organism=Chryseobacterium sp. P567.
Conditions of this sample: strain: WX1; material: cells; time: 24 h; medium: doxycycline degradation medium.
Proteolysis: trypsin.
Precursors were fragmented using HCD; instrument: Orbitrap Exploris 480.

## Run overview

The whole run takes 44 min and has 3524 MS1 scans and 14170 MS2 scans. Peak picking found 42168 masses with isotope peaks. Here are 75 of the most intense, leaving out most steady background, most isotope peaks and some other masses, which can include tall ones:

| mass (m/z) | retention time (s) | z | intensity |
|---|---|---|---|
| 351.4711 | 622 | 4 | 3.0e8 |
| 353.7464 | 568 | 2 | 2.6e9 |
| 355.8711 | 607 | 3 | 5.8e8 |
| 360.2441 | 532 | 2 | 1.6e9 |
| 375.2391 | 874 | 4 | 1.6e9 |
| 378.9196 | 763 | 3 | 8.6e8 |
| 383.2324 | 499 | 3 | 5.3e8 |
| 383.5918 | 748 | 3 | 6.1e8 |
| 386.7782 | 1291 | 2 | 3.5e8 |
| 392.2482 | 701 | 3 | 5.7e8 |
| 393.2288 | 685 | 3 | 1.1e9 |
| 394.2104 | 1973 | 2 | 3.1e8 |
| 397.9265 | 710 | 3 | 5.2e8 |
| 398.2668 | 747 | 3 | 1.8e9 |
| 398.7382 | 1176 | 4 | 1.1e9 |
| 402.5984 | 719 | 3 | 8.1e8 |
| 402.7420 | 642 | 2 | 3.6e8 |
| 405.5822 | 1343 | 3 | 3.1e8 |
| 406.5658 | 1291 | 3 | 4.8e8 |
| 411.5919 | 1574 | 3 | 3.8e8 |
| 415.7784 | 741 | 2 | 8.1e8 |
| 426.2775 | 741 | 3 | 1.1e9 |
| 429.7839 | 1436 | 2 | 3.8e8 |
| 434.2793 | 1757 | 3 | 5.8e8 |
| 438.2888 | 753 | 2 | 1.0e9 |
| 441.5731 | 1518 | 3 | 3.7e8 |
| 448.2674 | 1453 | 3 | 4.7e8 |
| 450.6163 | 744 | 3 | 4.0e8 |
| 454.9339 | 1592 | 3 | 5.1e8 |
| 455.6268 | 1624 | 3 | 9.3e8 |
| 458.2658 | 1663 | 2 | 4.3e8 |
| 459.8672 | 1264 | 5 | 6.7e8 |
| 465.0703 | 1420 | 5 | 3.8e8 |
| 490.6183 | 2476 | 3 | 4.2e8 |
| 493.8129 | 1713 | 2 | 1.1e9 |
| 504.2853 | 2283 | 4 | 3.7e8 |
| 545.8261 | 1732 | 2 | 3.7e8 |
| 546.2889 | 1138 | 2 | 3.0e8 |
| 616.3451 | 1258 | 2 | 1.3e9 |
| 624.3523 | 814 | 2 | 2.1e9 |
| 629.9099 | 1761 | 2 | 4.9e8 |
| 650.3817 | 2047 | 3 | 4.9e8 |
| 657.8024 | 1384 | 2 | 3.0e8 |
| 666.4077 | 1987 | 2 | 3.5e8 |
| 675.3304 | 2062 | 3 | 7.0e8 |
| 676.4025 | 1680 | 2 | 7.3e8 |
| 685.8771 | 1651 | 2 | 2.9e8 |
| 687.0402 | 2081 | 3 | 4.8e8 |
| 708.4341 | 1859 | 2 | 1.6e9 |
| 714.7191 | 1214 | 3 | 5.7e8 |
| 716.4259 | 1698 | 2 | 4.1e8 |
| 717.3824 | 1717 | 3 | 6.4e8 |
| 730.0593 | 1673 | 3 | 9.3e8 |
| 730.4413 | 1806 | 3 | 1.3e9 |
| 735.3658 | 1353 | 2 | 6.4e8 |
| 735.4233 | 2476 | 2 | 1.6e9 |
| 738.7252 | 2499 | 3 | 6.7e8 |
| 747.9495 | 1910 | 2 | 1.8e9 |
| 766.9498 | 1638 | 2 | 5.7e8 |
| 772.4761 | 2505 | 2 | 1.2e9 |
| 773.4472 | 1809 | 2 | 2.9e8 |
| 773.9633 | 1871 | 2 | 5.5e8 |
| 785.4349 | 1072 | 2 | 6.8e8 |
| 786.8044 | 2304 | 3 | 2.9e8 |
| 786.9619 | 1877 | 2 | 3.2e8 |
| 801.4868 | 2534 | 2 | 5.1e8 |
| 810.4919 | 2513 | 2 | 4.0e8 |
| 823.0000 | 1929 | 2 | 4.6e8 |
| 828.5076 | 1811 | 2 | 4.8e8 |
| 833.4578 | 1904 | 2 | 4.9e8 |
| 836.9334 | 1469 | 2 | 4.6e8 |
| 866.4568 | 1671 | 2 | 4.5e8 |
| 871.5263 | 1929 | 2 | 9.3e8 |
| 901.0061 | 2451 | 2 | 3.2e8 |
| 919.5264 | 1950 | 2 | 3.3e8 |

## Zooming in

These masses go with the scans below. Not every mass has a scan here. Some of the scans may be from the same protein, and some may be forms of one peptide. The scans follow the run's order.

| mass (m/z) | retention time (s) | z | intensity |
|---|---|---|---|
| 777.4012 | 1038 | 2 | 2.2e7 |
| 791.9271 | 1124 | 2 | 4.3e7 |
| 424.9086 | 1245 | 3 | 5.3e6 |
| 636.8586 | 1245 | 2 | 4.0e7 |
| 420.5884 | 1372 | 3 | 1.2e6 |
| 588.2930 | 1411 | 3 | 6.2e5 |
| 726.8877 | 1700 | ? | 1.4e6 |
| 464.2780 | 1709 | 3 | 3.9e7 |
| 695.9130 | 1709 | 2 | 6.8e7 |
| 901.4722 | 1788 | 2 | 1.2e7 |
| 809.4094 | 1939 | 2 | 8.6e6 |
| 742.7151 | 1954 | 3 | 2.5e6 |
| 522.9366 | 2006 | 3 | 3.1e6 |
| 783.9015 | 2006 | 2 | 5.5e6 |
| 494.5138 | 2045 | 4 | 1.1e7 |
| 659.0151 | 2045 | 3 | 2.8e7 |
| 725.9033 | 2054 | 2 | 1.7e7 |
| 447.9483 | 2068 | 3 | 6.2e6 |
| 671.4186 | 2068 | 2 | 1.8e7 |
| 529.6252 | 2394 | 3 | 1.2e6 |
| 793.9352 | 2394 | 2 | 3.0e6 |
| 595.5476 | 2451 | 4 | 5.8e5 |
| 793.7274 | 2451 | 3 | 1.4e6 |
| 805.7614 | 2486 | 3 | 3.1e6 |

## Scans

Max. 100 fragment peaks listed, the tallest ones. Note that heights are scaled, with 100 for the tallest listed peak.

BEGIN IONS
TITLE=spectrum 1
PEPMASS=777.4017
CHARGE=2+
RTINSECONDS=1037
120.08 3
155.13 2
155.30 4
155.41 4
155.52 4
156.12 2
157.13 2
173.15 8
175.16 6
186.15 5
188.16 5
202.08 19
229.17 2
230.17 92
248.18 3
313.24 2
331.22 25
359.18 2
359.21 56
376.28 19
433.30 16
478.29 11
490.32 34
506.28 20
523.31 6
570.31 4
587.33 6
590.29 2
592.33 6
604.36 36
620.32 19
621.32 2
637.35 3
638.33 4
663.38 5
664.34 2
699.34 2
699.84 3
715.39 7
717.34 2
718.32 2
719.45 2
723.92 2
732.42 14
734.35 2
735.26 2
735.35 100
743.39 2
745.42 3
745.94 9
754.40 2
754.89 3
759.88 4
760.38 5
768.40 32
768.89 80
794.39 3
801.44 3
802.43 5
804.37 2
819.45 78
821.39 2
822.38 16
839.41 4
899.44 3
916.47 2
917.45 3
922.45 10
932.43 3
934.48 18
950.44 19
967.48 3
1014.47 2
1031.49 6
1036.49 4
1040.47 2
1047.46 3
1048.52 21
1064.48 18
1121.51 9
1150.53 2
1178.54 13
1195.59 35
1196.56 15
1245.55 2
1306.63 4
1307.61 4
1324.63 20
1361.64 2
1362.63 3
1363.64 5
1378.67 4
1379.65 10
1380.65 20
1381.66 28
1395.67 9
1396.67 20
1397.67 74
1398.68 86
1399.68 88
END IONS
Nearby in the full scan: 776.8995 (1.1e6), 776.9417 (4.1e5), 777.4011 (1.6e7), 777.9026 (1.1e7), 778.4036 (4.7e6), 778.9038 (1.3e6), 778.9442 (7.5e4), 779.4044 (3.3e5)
Assigned peaks: y1 +K(tmt) (376.28), y2 +G (433.30), y3 +G (490.32), y4 +N (604.36), y5 +Q (732.42), y6 +S (819.45), y7 +D (934.48), y8 +N (1048.52), y9 +F (1195.59), b1 +(tmt)-E (359.21), b2 +F (506.28), b3 +N (620.32), b4 +D (735.35), b5 +S (822.38), b6 +Q (950.44), b7 +N (1064.48), b8 +G (1121.51), b9 +G (1178.54), y4-NH3 (587.33), y5-NH3 (715.39), y6-H2O (801.44), y6-NH3 (802.43), y7-H2O (916.47), y7-NH3 (917.45), y8-NH3 (1031.49), b4-H2O (717.34), b4-NH3 (718.32), b5-H2O (804.37), b6-H2O (932.43), b7-NH3 (1047.46), a1 (331.22), a2 (478.29), a3 (592.33), a5 (794.39), a6 (922.45), a7 (1036.49), a9 (1150.53), parent-H2O²⁺ (768.40), parent-NH3²⁺ (768.89), imm. F (120.08), whole tag (230.17)
Possible identities: {"(tmt)-EFNDSQNGGK(tmt)": 0.99}
From: Catalase-peroxidase (katG, A0A411DK29, Chryseobacterium indologenes)

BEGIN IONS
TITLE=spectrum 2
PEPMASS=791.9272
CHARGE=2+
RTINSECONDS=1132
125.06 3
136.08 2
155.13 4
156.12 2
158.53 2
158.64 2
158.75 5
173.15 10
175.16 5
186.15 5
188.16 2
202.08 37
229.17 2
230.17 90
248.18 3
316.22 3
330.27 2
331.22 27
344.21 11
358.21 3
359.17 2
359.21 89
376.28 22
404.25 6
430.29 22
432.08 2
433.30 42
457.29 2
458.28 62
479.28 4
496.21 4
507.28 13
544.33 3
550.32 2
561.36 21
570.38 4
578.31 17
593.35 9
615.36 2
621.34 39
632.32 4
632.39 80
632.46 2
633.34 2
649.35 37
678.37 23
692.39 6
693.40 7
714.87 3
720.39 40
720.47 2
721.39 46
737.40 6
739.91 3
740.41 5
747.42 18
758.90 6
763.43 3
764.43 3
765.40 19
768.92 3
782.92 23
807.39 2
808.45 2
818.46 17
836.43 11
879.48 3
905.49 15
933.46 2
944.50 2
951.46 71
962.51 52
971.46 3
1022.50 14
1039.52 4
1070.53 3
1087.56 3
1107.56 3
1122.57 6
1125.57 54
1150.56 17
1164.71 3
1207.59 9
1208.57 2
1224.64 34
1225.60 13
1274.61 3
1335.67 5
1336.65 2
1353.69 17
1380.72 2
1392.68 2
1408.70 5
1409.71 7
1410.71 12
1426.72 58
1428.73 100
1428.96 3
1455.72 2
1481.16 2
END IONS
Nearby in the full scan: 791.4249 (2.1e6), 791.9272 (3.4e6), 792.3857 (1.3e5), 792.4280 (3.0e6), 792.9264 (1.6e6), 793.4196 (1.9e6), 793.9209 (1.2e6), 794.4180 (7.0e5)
Assigned peaks: y1 +K(tmt) (376.28), y2 +G (433.30), y3 +Q (561.36), y4 +A (632.39), y5 +D (747.42), y6 +A (818.46), y7 +S (905.49), y8 +G (962.51), y9 +Y (1125.57), y10 +V (1224.64), b1 +(tmt)-E (359.21), b2 +V (458.28), b3 +Y (621.34), b4 +G (678.37), b5 +S (765.40), b6 +A (836.43), b7 +D (951.46), b8 +A (1022.50), b9 +Q (1150.56), b10 +G (1207.59), y3-NH3 (544.33), y4-NH3 (615.36), y8-H2O (944.50), y9-H2O (1107.56), b7-H2O (933.46), a1 (331.22), a2 (430.29), a3 (593.35), a5 (737.40), parent-H2O²⁺ (782.92), imm. Y (136.08), whole tag (230.17)
Possible identities: {"(tmt)-EVYGSADAQGK(tmt)": 0.99}
From: Catalase-peroxidase (katG, A0A411DK29, Chryseobacterium indologenes)

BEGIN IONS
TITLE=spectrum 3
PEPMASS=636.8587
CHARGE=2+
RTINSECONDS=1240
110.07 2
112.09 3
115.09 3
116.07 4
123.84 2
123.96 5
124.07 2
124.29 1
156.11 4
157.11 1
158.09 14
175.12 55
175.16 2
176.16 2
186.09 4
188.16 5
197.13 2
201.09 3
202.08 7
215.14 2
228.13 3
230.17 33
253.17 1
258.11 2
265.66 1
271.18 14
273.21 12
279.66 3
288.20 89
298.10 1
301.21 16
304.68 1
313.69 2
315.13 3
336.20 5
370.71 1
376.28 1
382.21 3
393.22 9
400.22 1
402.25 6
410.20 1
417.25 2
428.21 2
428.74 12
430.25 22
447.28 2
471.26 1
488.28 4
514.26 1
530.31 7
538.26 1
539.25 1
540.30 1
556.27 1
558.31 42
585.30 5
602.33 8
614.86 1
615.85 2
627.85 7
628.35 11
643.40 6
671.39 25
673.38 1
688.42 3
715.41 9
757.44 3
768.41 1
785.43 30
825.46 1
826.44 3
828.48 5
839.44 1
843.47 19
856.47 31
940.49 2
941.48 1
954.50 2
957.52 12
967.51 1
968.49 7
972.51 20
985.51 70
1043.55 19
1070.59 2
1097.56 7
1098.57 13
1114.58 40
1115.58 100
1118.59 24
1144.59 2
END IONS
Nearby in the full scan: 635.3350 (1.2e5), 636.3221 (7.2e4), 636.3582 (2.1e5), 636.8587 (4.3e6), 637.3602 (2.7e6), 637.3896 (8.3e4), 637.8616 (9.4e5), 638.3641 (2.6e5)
Assigned peaks: y1 +R (175.12), y2 +I (288.20), y3 +E (417.25), y4 +A (488.28), y5 +N (602.33), y6 +I (715.41), y7 +Q (843.47), y8 +E (972.51), b1 +(tmt)-A (301.21), b2 +E (430.25), b3 +Q (558.31), b4 +I (671.39), b5 +N (785.43), b6 +A (856.47), b7 +E (985.51), y1-H2O (157.11), y1-NH3 (158.09), y2-NH3 (271.18), y3-NH3 (400.22), y4-NH3 (471.26), y5-NH3 (585.30), y7-H2O (825.46), y7-NH3 (826.44), y8-H2O (954.50), b3-H2O (540.30), b5-NH3 (768.41), b6-NH3 (839.44), b7-H2O (967.51), b7-NH3 (968.49), a1 (273.21), a2 (402.25), a3 (530.31), a4 (643.40), a5 (757.44), a6 (828.48), a7 (957.52), parent-H2O²⁺ (627.85), parent-NH3²⁺ (628.35), internal NA (186.09), internal AE (201.09), internal IN (228.13), internal EQ (258.11), internal NAE (315.13), internal INAE (428.21), imm. R-NH3 (112.09), whole tag (230.17)
Possible identities: {"(tmt)-AEQINAEIR": 0.99}
From: DNA-directed RNA polymerase subunit omega (EG352_14050, A0A1Z3W5T2, Chryseobacterium indologenes)

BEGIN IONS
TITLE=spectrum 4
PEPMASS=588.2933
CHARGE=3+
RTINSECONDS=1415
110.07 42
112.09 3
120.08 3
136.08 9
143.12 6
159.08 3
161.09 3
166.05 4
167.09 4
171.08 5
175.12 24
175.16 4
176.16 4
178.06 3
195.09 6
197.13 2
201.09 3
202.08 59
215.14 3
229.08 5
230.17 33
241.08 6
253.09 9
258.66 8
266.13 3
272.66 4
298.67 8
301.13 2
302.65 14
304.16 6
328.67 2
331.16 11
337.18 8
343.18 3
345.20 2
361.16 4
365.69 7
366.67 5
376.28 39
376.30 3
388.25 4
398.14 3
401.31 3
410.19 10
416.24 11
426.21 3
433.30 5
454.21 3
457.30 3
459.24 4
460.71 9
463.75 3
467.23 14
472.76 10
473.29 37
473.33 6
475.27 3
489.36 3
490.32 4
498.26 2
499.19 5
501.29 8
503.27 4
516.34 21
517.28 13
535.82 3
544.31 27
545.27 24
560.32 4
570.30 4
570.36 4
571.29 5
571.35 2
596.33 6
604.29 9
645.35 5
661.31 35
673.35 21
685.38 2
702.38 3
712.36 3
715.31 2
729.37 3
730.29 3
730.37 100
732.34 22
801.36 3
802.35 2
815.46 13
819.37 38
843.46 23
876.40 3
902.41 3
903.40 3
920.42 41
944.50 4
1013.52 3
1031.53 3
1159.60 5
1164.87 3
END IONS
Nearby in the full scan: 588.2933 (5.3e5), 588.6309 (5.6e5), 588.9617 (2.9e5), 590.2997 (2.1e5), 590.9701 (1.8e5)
Assigned peaks: y1 +R (175.12), y2 +E (304.16), y3 +Y (467.23), y4 +H (604.29), y4²⁺ (302.65), y5 +G (661.31), y5²⁺ (331.16), y6 +A (732.34), y6²⁺ (366.67), y7 +S (819.37), y7²⁺ (410.19), y8 +T (920.42), y8²⁺ (460.71), b2 +(tmt)-WQ (544.31), b3 +E (673.35), b4 +G (730.37), b5 +I (843.46), b6 +T (944.50), b7 +S (1031.53), b9 +AG (1159.60), y6-NH3 (715.31), y7-H2O (801.36), y7-NH3 (802.35), y8-H2O (902.41), y8-NH3 (903.40), b4-H2O (712.36), b7-H2O (1013.52), a1 (388.25), a3 (645.35), a4 (702.38), a5 (815.46), internal SA (159.08), internal GH-CO (167.09), internal GH (195.09), internal IT-H2O (197.13), internal IT (215.14), internal AGH (266.13), internal HY (301.13), imm. H (110.07), imm. R-NH3 (112.09), imm. Y (136.08), whole tag (230.17)
Possible identities: {"(tmt)-WQEGITSAGHYER": 0.99}
From: NAD-dependent epimerase/dehydratase family protein (EU348_09110, A0A411DLU0, Chryseobacterium indologenes)

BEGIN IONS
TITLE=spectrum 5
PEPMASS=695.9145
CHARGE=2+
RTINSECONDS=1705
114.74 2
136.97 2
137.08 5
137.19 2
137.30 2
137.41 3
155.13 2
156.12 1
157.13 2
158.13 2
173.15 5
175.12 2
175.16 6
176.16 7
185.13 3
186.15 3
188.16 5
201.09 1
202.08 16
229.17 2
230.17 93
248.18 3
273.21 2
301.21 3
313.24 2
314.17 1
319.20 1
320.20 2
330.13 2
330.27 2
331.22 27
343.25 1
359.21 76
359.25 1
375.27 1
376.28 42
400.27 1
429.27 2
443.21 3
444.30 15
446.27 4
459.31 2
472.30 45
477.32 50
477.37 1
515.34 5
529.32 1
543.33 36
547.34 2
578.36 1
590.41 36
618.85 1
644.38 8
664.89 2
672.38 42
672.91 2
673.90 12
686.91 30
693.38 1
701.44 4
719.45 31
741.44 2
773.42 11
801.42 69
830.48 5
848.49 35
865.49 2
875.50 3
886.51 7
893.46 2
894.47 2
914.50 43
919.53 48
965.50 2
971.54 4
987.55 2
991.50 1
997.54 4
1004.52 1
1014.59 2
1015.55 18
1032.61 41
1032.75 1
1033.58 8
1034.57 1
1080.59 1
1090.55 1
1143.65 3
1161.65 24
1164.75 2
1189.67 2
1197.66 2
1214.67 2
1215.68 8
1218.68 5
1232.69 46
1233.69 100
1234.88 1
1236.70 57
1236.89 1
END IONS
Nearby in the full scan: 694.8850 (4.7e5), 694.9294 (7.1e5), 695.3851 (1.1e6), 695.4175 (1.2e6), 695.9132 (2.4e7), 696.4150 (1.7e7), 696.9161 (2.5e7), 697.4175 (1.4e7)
Assigned peaks: y1 +K(tmt) (376.28), y2 +T (477.32), y3 +I (590.41), y4 +E (719.45), y5 +E (848.49), y6 +A (919.53), y7 +L (1032.61), b1 +(tmt)-E (359.21), b2 +L (472.30), b3 +A (543.33), b4 +E (672.38), b5 +E (801.42), b6 +I (914.50), b7 +T (1015.55), y2-H2O (459.31), y4-H2O (701.44), y5-H2O (830.48), b7-H2O (997.54), a1 (331.22), a2 (444.30), a3 (515.34), a4 (644.38), a5 (773.42), a6 (886.51), a7 (987.55), parent-H2O²⁺ (686.91), internal LA-CO (157.13), internal LA (185.13), internal AE (201.09), internal LAE (314.17), internal AEE (330.13), internal LAEE (443.21), whole tag (230.17)
Possible identities: {"(tmt)-ELAEEITK(tmt)": 0.99}
From: NAD-dependent epimerase/dehydratase family protein (EU348_09110, A0A411DLU0, Chryseobacterium indologenes)

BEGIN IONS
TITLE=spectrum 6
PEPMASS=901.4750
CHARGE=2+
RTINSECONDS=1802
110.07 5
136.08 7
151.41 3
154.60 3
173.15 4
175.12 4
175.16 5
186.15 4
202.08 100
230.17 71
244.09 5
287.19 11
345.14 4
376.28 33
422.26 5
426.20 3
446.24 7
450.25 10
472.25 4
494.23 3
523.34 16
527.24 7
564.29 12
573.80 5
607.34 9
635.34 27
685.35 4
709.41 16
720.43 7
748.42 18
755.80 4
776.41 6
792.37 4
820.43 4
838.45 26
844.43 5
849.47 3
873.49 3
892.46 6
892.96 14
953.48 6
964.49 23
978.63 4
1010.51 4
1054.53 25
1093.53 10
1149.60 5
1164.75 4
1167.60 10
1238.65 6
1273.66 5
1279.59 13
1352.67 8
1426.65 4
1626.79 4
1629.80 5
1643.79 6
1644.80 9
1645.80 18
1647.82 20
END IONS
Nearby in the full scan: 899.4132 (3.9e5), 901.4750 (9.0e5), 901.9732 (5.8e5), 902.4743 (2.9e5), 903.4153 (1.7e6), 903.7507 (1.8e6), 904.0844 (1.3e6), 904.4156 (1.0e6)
Assigned peaks: y1 +K(tmt) (376.28), y2 +F (523.34), y4 +GE (709.41), y5 +E (838.45), y6 +D (953.48), y7 +T (1054.53), y8 +I (1167.60), y9 +A (1238.65), y10 +N (1352.67), b1 +(tmt)-G (287.19), b2 +Y (450.25), b3 +N (564.29), b4 +A (635.34), b5 +I (748.42), b6 +T (849.47), b7 +D (964.49), b8 +E (1093.53), b10 +GE (1279.59), b11 +F (1426.65), y5-H2O (820.43), y8-H2O (1149.60), a2 (422.26), a4 (607.34), a5 (720.43), parent-H2O²⁺ (892.46), parent-NH3²⁺ (892.96), imm. Y (136.08), whole tag (230.17)
Possible identities: {"(tmt)-GYNAITDEGEFK(tmt)": 0.99}
From: Uncharacterized protein (EU348_02960, A0A411DIG2, Chryseobacterium indologenes)

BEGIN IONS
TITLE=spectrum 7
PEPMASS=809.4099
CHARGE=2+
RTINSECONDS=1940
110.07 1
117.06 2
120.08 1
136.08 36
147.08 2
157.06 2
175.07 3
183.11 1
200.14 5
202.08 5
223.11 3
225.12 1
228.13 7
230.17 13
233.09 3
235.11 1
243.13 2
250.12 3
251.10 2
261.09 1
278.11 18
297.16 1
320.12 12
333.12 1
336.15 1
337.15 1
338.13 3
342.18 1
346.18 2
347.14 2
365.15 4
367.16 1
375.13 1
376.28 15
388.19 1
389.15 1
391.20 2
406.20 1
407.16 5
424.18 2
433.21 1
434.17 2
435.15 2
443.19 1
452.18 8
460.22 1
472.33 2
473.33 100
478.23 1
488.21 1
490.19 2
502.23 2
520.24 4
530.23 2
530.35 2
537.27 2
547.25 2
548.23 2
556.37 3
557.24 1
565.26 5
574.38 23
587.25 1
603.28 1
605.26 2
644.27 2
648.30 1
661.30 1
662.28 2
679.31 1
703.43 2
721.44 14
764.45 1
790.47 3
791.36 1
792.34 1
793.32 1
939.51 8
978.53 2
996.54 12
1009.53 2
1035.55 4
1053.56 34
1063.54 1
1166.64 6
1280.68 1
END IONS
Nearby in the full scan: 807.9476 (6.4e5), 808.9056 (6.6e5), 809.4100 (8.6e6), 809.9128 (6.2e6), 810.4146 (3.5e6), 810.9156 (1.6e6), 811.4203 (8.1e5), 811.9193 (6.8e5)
Assigned peaks: y1 +K(tmt) (376.28), y2 +P (473.33), y3 +T (574.38), y4 +F (721.44), y6 +MS (939.51), y7 +G (996.54), y8 +G (1053.56), y9 +L (1166.64), y10 +N (1280.68), b2 +SS (175.07), b3 +Y (338.13), b4 +N (452.18), b5 +L (565.26), b7 +GG (679.31), y3-H2O (556.37), y4-H2O (703.43), y5-H2O (790.47), y7-H2O (978.53), y8-H2O (1035.55), b2-H2O (157.06), b3-H2O (320.12), b4-H2O (434.17), b4-NH3 (435.15), b5-H2O (547.25), b5-NH3 (548.23), b6-NH3 (605.26), b7-H2O (661.30), b7-NH3 (662.28), b8-NH3 (793.32), a2 (147.08), a4 (424.18), a5 (537.27), internal NL-CO (200.14), internal SY-CO (223.11), internal NL (228.13), internal SY-H2O (233.09), internal SF (235.11), internal YN-CO (250.12), internal SY (251.10), internal YN (278.11), internal GGMS (333.12), internal SFT (336.15), internal NLGG (342.18), internal FTP (346.18), internal SYN-H2O (347.14), internal SYN (365.15), internal YNL (391.20), internal SFTP (433.21), internal SYNL (478.23), imm. F (120.08), imm. Y (136.08), whole tag (230.17)
Possible identities: {"SSYNLGGMSFTPK(tmt)": 0.99}
From: NAD-dependent epimerase/dehydratase family protein (EU348_09110, A0A411DLU0, Chryseobacterium indologenes)

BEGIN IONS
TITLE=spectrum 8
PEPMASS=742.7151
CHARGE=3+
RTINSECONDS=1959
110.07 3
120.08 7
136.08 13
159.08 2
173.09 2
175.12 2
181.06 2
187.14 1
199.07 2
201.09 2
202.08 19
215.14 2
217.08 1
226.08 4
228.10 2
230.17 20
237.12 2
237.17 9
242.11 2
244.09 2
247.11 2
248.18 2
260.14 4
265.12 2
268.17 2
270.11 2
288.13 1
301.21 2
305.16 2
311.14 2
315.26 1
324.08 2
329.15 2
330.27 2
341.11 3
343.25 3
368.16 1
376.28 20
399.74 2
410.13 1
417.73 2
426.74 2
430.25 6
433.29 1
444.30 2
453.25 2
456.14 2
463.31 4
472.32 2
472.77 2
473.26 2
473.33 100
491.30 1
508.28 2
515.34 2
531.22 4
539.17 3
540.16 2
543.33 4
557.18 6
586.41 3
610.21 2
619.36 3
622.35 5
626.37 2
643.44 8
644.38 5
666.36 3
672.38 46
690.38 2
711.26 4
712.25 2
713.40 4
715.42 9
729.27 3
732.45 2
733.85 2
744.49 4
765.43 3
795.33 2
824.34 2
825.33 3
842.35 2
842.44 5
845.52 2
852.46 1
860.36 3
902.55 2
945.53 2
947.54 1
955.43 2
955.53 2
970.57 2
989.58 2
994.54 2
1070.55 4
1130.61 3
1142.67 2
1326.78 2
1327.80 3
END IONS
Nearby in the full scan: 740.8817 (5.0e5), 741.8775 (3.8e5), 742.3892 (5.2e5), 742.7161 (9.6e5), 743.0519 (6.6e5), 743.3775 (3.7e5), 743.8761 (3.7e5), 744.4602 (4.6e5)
Assigned peaks: y1 +K(tmt) (376.28), y2 +P (473.33), y2²⁺ (237.17), y3 +I (586.41), y4 +G (643.44), y5 +T (744.49), y6 +T (845.52), y7 +G (902.55), y8 +S (989.58), b2 +EN (244.09), b8 (860.36), b2-H2O (226.08), b3-H2O (341.11), b4-H2O (456.14), b5-H2O (557.18), b7-H2O (729.27), b8-H2O (842.35), b9-H2O (955.43), internal GT (159.08), internal TA (173.09), internal TL-CO (187.14), internal DT-H2O (199.07), internal TL (215.14), internal DT (217.08), internal YT-CO (237.12), internal YT-H2O (247.11), internal YT (265.12), internal GIP (268.17), imm. Y (136.08), whole tag (230.17)
Possible identities: {"ENDDTATLIYTSGTTGIPK(tmt)": 0.99}
From: Long-chain fatty acid--CoA ligase (EU348_03695, A0A411DJ28, Chryseobacterium indologenes)

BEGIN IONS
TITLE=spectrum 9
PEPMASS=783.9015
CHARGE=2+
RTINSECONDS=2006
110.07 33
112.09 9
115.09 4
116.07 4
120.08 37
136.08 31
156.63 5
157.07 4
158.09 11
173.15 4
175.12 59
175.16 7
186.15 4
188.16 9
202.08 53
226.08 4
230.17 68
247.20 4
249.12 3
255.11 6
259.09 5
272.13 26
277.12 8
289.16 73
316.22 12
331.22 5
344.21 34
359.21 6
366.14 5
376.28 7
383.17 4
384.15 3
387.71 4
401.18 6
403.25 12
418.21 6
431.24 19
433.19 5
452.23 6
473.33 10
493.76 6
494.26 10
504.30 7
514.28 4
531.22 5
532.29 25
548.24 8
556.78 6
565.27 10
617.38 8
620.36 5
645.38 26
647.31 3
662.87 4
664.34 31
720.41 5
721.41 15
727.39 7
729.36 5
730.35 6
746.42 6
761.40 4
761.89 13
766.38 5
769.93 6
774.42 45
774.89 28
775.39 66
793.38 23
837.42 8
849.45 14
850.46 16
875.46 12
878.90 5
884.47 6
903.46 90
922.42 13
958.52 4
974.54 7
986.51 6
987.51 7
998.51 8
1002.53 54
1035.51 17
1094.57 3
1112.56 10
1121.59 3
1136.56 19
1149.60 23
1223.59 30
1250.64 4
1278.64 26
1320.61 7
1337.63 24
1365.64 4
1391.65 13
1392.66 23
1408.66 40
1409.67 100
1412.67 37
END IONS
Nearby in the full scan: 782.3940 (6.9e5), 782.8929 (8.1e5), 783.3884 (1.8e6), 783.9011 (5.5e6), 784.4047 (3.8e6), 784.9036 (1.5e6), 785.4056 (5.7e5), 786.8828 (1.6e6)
Assigned peaks: y1 +R (175.12), y2 +N (289.16), y3 +E (418.21), y4 +F (565.27), y5 +V (664.34), y6 +E (793.38), y7 +E (922.42), y8 +L (1035.51), y9 +T (1136.56), y10 +S (1223.59), b1 +(tmt)-N (344.21), b2 +S (431.24), b3 +T (532.29), b4 +L (645.38), b5 +E (774.42), b6 +E (903.46), b7 +V (1002.53), b8 +F (1149.60), b9 +E (1278.64), y1-NH3 (158.09), y2-NH3 (272.13), y3-NH3 (401.18), y4-NH3 (548.24), y5-NH3 (647.31), b3-H2O (514.28), a1 (316.22), a2 (403.25), a3 (504.30), a4 (617.38), a5 (746.42), a6 (875.46), a7 (974.54), a9 (1250.64), parent-H2O²⁺ (774.89), parent-NH3²⁺ (775.39), internal FE-CO (249.12), internal EE (259.09), internal FE (277.12), imm. R-NH3 (112.09), imm. F (120.08), whole tag (230.17)
Possible identities: {"(tmt)-NSTLEEVFENR": 0.99}
From: DNA-directed RNA polymerase subunit omega (EG352_14050, A0A1Z3W5T2, Chryseobacterium indologenes)

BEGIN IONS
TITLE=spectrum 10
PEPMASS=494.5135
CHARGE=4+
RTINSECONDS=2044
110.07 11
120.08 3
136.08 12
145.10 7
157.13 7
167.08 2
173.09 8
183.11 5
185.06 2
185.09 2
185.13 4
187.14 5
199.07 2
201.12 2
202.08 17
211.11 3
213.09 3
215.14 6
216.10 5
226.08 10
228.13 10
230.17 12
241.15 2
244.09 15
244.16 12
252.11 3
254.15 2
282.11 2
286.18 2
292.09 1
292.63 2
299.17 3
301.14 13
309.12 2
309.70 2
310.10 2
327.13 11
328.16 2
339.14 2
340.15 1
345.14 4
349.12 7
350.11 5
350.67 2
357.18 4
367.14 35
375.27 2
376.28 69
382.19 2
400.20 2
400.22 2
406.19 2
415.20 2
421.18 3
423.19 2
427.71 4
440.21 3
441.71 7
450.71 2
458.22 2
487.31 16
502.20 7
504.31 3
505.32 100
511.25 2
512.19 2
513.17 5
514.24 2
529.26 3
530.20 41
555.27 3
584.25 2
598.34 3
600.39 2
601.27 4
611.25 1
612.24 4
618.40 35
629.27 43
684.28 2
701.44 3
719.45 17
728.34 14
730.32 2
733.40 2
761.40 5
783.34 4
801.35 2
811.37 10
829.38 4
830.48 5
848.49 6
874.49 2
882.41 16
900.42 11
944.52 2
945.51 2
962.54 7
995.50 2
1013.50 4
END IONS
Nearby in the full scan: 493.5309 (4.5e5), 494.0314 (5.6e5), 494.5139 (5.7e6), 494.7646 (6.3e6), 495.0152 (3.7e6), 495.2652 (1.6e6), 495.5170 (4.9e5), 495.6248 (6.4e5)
Assigned peaks: y1 +K(tmt) (376.28), y2 +E (505.32), y3 +L (618.40), y3²⁺ (309.70), y4 +T (719.45), y5 +E (848.49), y6 +N (962.54), b3 +DNH (367.14), b4 +Y (530.20), b5 +V (629.27), b6 +V (728.34), b7 +T (829.38), b7²⁺ (415.20), b8 +A (900.42), b8²⁺ (450.71), b9 +I (1013.50), y2-H2O (487.31), y2-H2O²⁺ (244.16), y3-H2O (600.39), y4-H2O (701.44), y5-H2O (830.48), y6-H2O (944.52), y6-NH3 (945.51), b3-H2O (349.12), b3-NH3 (350.11), b4-H2O (512.19), b4-NH3 (513.17), b5-H2O (611.25), b5-NH3 (612.24), b7-H2O (811.37), b7-H2O²⁺ (406.19), b8-H2O (882.41), b8-H2O²⁺ (441.71), b9-H2O (995.50), b10-H2O²⁺ (555.27), a3 (339.14), a4 (502.20), a5 (601.27), internal TA-CO (145.10), internal AI-CO (157.13), internal TA (173.09), internal VT-H2O (183.11), internal AI (185.13), internal TL-CO (187.14), internal VT (201.12), internal TL (215.14), internal NE-CO (216.10), internal NE-H2O (226.08), internal IN (228.13), internal NE (244.09), internal NH (252.11), internal TAI (286.18), internal AIN (299.17), internal NET-H2O (327.13), internal NET (345.14), internal INE (357.18), internal HYV (400.20), internal TAIN (400.22), internal INET (458.22), internal NHYV (514.24), imm. H (110.07), imm. Y (136.08), whole tag (230.17)
Possible identities: {"DNHYVVTAINETLEK(tmt)": 0.99}
From: Riboflavin synthase (EU348_01790, A0A411DHX6, Chryseobacterium indologenes)

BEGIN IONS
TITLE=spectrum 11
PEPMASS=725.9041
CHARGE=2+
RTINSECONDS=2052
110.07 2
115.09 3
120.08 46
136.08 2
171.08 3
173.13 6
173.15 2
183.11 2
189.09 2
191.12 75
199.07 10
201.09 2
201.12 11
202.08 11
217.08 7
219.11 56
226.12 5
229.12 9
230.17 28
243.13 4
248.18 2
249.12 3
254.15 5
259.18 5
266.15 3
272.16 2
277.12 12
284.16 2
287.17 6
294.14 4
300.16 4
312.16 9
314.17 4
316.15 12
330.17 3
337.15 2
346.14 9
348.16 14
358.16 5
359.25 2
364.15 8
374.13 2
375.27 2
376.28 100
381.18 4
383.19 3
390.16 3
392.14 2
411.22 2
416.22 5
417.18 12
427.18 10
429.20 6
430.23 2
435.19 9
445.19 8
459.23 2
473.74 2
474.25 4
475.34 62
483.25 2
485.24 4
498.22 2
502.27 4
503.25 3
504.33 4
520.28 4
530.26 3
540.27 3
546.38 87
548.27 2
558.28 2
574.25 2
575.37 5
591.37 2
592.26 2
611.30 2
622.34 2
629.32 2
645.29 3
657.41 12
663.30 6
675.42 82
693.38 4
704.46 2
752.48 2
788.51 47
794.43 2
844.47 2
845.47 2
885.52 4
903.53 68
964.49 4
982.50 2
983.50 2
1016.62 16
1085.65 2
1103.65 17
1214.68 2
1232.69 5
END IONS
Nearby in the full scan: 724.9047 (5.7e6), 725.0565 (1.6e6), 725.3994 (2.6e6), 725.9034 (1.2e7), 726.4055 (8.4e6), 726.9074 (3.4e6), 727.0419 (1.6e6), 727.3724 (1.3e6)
Assigned peaks: y1 +K(tmt) (376.28), y2 +V (475.34), y3 +A (546.38), y4 +E (675.42), y5 +L (788.51), y6 +D (903.53), y7 +L (1016.62), y8 +S (1103.65), y9 +E (1232.69), b2 +AF (219.11), b3 +E (348.16), b4 +S (435.19), b5 +L (548.27), b6 +D (663.30), y1-NH3 (359.25), y4-H2O (657.41), y6-H2O (885.52), y8-H2O (1085.65), y9-H2O (1214.68), b4-H2O (417.18), b5-H2O (530.26), b6-H2O (645.29), a2 (191.12), a5 (520.28), internal SL-CO (173.13), internal SL-H2O (183.11), internal ES-CO (189.09), internal ES-H2O (199.07), internal EA (201.09), internal SL (201.12), internal ES (217.08), internal LD (229.12), internal LE (243.13), internal FE-CO (249.12), internal FE (277.12), internal EAV (300.16), internal ESL-H2O (312.16), internal LEA (314.17), internal SLD (316.15), internal ESL (330.17), internal FES-H2O (346.14), internal DLE (358.16), internal FES (364.15), internal DLEA (429.20), internal ESLD (445.19), imm. F (120.08), whole tag (230.17)
Possible identities: {"AFESLDLEAVK(tmt)": 0.99}
From: Catalase-peroxidase (katG, A0A411DK29, Chryseobacterium indologenes)

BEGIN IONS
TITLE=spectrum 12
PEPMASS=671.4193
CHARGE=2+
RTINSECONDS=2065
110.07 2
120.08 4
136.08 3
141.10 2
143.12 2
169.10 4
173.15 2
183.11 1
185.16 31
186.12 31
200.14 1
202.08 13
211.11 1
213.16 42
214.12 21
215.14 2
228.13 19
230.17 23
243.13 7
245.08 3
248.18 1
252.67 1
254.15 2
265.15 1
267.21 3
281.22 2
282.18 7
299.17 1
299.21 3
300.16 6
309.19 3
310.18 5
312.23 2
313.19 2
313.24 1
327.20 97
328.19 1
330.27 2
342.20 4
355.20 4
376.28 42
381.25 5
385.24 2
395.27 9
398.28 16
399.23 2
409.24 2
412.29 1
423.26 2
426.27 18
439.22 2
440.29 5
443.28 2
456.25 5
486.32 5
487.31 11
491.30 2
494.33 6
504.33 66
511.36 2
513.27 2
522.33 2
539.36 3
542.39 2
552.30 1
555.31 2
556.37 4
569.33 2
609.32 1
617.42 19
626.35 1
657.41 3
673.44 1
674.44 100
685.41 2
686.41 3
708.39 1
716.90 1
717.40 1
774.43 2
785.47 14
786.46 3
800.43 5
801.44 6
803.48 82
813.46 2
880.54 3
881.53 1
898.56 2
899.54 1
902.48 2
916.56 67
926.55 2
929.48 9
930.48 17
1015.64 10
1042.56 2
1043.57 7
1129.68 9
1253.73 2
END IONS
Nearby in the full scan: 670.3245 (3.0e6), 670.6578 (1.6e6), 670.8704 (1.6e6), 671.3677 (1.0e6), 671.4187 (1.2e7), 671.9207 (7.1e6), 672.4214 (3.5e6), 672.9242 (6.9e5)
Assigned peaks: y1 +K(tmt) (376.28), y2 +Q (504.33), y3 +I (617.42), y4 +G (674.44), y5 +E (803.48), y6 +L (916.56), y7 +V (1015.64), y8 +N (1129.68), b2 +VL (213.16), b3 +N (327.20), b4 +V (426.27), b5 +L (539.36), y2-H2O (486.32), y2-NH3 (487.31), y4-NH3 (657.41), y5-H2O (785.47), y5-NH3 (786.46), y6-H2O (898.56), y6-NH3 (899.54), b3-H2O (309.19), b3-NH3 (310.18), b4-NH3 (409.24), b5-NH3 (522.33), b7-NH3 (708.39), a2 (185.16), a3 (299.21), a4 (398.28), a5 (511.36), internal NV-CO (186.12), internal LN-CO (200.14), internal NV (214.12), internal LE-CO (215.14), internal LN (228.13), internal LE (243.13), internal GIQ (299.17), internal LEG (300.16), internal VLE (342.20), internal VLEG (399.23), internal LNVL (440.29), internal NVLE (456.25), whole tag (230.17)
Possible identities: {"VLNVLEGIQK(tmt)": 0.99}
From: Catalase-peroxidase (katG, A0A411DK29, Chryseobacterium indologenes)

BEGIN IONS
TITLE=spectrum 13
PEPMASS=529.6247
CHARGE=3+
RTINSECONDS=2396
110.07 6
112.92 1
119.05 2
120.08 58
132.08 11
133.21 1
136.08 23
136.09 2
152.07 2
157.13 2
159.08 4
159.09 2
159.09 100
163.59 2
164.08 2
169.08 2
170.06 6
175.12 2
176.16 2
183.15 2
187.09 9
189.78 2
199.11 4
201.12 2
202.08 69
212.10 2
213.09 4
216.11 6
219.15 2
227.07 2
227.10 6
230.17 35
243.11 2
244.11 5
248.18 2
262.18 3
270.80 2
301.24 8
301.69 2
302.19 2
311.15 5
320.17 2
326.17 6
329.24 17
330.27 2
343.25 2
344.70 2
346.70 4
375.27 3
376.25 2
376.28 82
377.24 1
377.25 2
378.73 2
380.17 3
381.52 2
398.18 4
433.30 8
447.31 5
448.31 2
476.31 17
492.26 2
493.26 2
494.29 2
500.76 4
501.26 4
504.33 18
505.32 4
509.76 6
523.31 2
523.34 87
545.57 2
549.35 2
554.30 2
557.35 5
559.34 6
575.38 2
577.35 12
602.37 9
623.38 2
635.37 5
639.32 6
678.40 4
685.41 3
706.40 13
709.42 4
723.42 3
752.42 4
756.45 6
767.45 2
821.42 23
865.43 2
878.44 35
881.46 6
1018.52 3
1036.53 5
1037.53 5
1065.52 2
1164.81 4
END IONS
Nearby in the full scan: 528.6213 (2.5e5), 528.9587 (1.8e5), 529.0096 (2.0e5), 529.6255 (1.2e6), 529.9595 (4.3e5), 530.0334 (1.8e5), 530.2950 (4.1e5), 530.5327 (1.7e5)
Assigned peaks: y1 +K(tmt) (376.28), y2 +F (523.34), y2²⁺ (262.18), y3 +W (709.42), y5 +DG (881.46), b1 +(tmt)-V (329.24), b2 +F (476.31), b3 +T (577.35), b4 +E (706.40), b5 +D (821.42), b6 +G (878.44), y3-NH3²⁺ (346.70), b3-H2O (559.34), a1 (301.24), a2 (448.31), a3 (549.35), a4 (678.40), internal GW-CO (216.11), internal GW (244.11), imm. F (120.08), imm. W (159.09), whole tag (230.17)
Possible identities: {"(tmt)-VFTEDGWFK(tmt)": 0.95}
From: Long-chain fatty acid--CoA ligase (EU348_03695, A0A411DJ28, Chryseobacterium indologenes)

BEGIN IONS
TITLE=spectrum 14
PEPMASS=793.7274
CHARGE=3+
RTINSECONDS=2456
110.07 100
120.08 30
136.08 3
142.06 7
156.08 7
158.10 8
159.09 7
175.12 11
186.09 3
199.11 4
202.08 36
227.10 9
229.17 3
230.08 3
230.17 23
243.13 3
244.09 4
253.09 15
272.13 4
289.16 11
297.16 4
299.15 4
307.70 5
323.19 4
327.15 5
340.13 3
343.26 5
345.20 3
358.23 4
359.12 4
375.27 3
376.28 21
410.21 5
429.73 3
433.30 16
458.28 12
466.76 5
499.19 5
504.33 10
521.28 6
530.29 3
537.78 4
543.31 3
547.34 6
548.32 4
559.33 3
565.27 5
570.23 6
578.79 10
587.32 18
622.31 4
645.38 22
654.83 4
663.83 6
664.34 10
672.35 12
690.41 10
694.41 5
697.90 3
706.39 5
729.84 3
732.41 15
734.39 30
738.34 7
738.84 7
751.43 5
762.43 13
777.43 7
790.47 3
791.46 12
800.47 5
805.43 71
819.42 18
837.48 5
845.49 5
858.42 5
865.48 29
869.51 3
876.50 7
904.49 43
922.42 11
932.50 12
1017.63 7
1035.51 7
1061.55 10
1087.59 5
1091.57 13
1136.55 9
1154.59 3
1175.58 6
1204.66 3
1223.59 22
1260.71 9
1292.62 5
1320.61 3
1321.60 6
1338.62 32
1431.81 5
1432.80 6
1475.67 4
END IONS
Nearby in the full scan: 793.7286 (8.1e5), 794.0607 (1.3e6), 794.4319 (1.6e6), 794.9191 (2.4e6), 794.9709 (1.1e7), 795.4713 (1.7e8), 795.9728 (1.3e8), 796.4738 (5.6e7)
Against scan 9, this peptide measures about 812.37 Da heavier. Shared peaks include scan 9's y1, y2, y4, y5, y7, y8, y9 and y10.
Assigned peaks: y1 +R (175.12), y2 +N (289.16), y4 +FE (565.27), y5 +V (664.34), y7 +EE (922.42), y8 +L (1035.51), y9 +T (1136.55), y10 +S (1223.59), y11 +N(deam) (1338.62), y12 +H (1475.67), y12²⁺ (738.34), b1 +(tmt)-L (343.26), b2 +D (458.28), b3 +E (587.32), b4 +F (734.39), b5 +A (805.43), b6 +V (904.49), b7²⁺ +H (521.28), b8²⁺ +N(deam) (578.79), b9²⁺ +S (622.31), b13²⁺ (858.42), y2-NH3 (272.13), y11-H2O (1320.61), y11-NH3 (1321.60), y12-NH3²⁺ (729.84), b10-H2O²⁺ (663.83), a3 (559.33), a4 (706.39), a5 (777.43), a6 (876.50), internal LE (243.13), internal EN (244.09), internal HN(deam) (253.09), internal HN(deam)S (340.13), imm. H (110.07), imm. F (120.08), whole tag (230.17), y12²⁺ iso1 (738.84)
Possible identities: {"(tmt)-LDEFAVHN(deam)STLEEVFENR": 0.99}
From: DNA-directed RNA polymerase subunit omega (EG352_14050, A0A1Z3W5T2, Chryseobacterium indologenes)

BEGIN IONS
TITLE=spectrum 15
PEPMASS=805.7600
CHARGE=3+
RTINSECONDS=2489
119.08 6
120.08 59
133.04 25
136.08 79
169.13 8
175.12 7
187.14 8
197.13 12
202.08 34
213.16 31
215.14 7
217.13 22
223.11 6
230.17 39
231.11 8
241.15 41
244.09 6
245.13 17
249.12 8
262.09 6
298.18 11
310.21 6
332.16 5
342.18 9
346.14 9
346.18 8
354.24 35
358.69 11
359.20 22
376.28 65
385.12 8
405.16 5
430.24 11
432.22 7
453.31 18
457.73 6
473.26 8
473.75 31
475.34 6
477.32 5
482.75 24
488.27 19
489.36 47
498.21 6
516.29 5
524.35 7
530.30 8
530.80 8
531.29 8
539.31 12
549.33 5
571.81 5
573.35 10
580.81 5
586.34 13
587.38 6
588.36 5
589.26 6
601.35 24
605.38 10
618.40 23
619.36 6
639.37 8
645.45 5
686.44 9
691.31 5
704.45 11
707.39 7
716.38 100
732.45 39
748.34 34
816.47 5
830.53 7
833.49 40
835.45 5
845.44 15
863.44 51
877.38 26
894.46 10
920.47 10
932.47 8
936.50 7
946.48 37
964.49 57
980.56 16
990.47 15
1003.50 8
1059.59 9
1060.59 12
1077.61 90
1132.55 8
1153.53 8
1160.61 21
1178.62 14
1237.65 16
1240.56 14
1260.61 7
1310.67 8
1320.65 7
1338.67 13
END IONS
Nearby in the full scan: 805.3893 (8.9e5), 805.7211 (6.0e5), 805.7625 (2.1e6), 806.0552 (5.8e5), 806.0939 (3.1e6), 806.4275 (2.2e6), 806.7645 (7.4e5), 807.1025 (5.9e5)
Assigned peaks: y1 +K(tmt) (376.28), y2 +L (489.36), y3 +E (618.40), y4 +N (732.45), y5 +T (833.49), y6 +F (980.56), y7 +P (1077.61), y7²⁺ (539.31), y8 +C(cam) (1237.65), b3 +(tmt)-GSN (488.27), b4 +I (601.35), b5 +D (716.38), b6 +F (863.44), b7 +T (964.49), b9 +LT (1178.62), y5-NH3 (816.47), y7-NH3 (1060.59), y7-H2O²⁺ (530.30), y7-NH3²⁺ (530.80), b6-H2O (845.44), b7-H2O (946.48), b9-H2O (1160.61), b10-H2O (1320.65), a4 (573.35), a6 (835.45), a7 (936.50), internal TL-CO (187.14), internal TL-H2O (197.13), internal TL (215.14), internal PF-CO (217.13), internal FT-H2O (231.11), internal NE (244.09), internal PF (245.13), internal FT (249.12), internal TC(cam) (262.09), internal PFT (346.18), internal C(cam)PF (405.16), internal PFTNE (589.26), imm. F (120.08), imm. C(cam) (133.04), whole tag (230.17)
Possible identities: {"(tmt)-GSNIDFTLTC(cam)PFTNELK(tmt)": 0.99}
From: Riboflavin synthase (EU348_01790, A0A411DHX6, Chryseobacterium indologenes)

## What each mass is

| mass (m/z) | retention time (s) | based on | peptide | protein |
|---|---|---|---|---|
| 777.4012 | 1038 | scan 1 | (tmt)-EFNDSQNGGK(tmt) | katG |
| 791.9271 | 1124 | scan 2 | (tmt)-EVYGSADAQGK(tmt) | katG |
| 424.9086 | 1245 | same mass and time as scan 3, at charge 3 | (tmt)-AEQINAEIR | DNA-directed RNA polymerase subunit omega (A0A1Z3W5T2) |
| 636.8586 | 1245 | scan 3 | (tmt)-AEQINAEIR | DNA-directed RNA polymerase subunit omega (A0A1Z3W5T2) |
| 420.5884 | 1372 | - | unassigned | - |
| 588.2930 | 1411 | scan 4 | (tmt)-WQEGITSAGHYER | NAD-dependent epimerase/dehydratase family protein (A0A411DLU0) |
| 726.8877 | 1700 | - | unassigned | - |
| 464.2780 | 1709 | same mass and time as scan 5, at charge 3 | (tmt)-ELAEEITK(tmt) | NAD-dependent epimerase/dehydratase family protein (A0A411DLU0) |
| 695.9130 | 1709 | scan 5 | (tmt)-ELAEEITK(tmt) | NAD-dependent epimerase/dehydratase family protein (A0A411DLU0) |
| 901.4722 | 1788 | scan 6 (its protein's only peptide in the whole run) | (tmt)-GYNAITDEGEFK(tmt) | Uncharacterized protein (A0A411DIG2) (rests on one peptide) |
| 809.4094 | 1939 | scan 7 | SSYNLGGMSFTPK(tmt) | NAD-dependent epimerase/dehydratase family protein (A0A411DLU0) |
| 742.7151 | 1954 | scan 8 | ENDDTATLIYTSGTTGIPK(tmt) | Long-chain fatty acid--CoA ligase (A0A411DJ28) |
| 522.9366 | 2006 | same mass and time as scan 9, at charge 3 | (tmt)-NSTLEEVFENR | DNA-directed RNA polymerase subunit omega (A0A1Z3W5T2) |
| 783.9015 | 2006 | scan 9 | (tmt)-NSTLEEVFENR | DNA-directed RNA polymerase subunit omega (A0A1Z3W5T2) |
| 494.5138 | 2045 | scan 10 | DNHYVVTAINETLEK(tmt) | Riboflavin synthase (A0A411DHX6) |
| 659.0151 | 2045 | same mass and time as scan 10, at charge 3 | DNHYVVTAINETLEK(tmt) | Riboflavin synthase (A0A411DHX6) |
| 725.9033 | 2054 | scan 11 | AFESLDLEAVK(tmt) | katG |
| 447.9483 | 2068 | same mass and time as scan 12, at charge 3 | VLNVLEGIQK(tmt) | katG |
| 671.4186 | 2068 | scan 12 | VLNVLEGIQK(tmt) | katG |
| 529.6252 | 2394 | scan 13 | (tmt)-VFTEDGWFK(tmt) | Long-chain fatty acid--CoA ligase (A0A411DJ28) |
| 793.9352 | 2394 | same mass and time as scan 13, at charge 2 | (tmt)-VFTEDGWFK(tmt) | Long-chain fatty acid--CoA ligase (A0A411DJ28) |
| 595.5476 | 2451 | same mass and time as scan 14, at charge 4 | (tmt)-LDEFAVHN(deam)STLEEVFENR | DNA-directed RNA polymerase subunit omega (A0A1Z3W5T2) |
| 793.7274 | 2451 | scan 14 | (tmt)-LDEFAVHN(deam)STLEEVFENR | DNA-directed RNA polymerase subunit omega (A0A1Z3W5T2) |
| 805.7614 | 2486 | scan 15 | (tmt)-GSNIDFTLTC(cam)PFTNELK(tmt) | Riboflavin synthase (A0A411DHX6) |

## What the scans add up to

- Scans 1, 2, 11 and 12: 4 peptides of Catalase-peroxidase (katG, A0A411DK29, Chryseobacterium indologenes). These scans cover residues 61-71, 535-554 and 728-738 of its 759 residues.
- Scans 3, 9 and 14: 3 peptides of DNA-directed RNA polymerase subunit omega (EG352_14050, A0A1Z3W5T2, Chryseobacterium indologenes). These scans cover residues 38-46 and 53-70 of its 107 residues.
- Scans 4, 5 and 7: 3 peptides of NAD-dependent epimerase/dehydratase family protein (EU348_09110, A0A411DLU0, Chryseobacterium indologenes). These scans cover residues 42-54 and 241-261 of its 321 residues.
- Scans 8 and 13: 2 peptides of Long-chain fatty acid--CoA ligase (EU348_03695, A0A411DJ28, Chryseobacterium indologenes). These scans cover residues 167-185 and 426-434 of its 588 residues.
- Scans 10 and 15: 2 peptides of Riboflavin synthase (EU348_01790, A0A411DHX6, Chryseobacterium indologenes). These scans cover residues 19-35 and 54-68 of its 194 residues.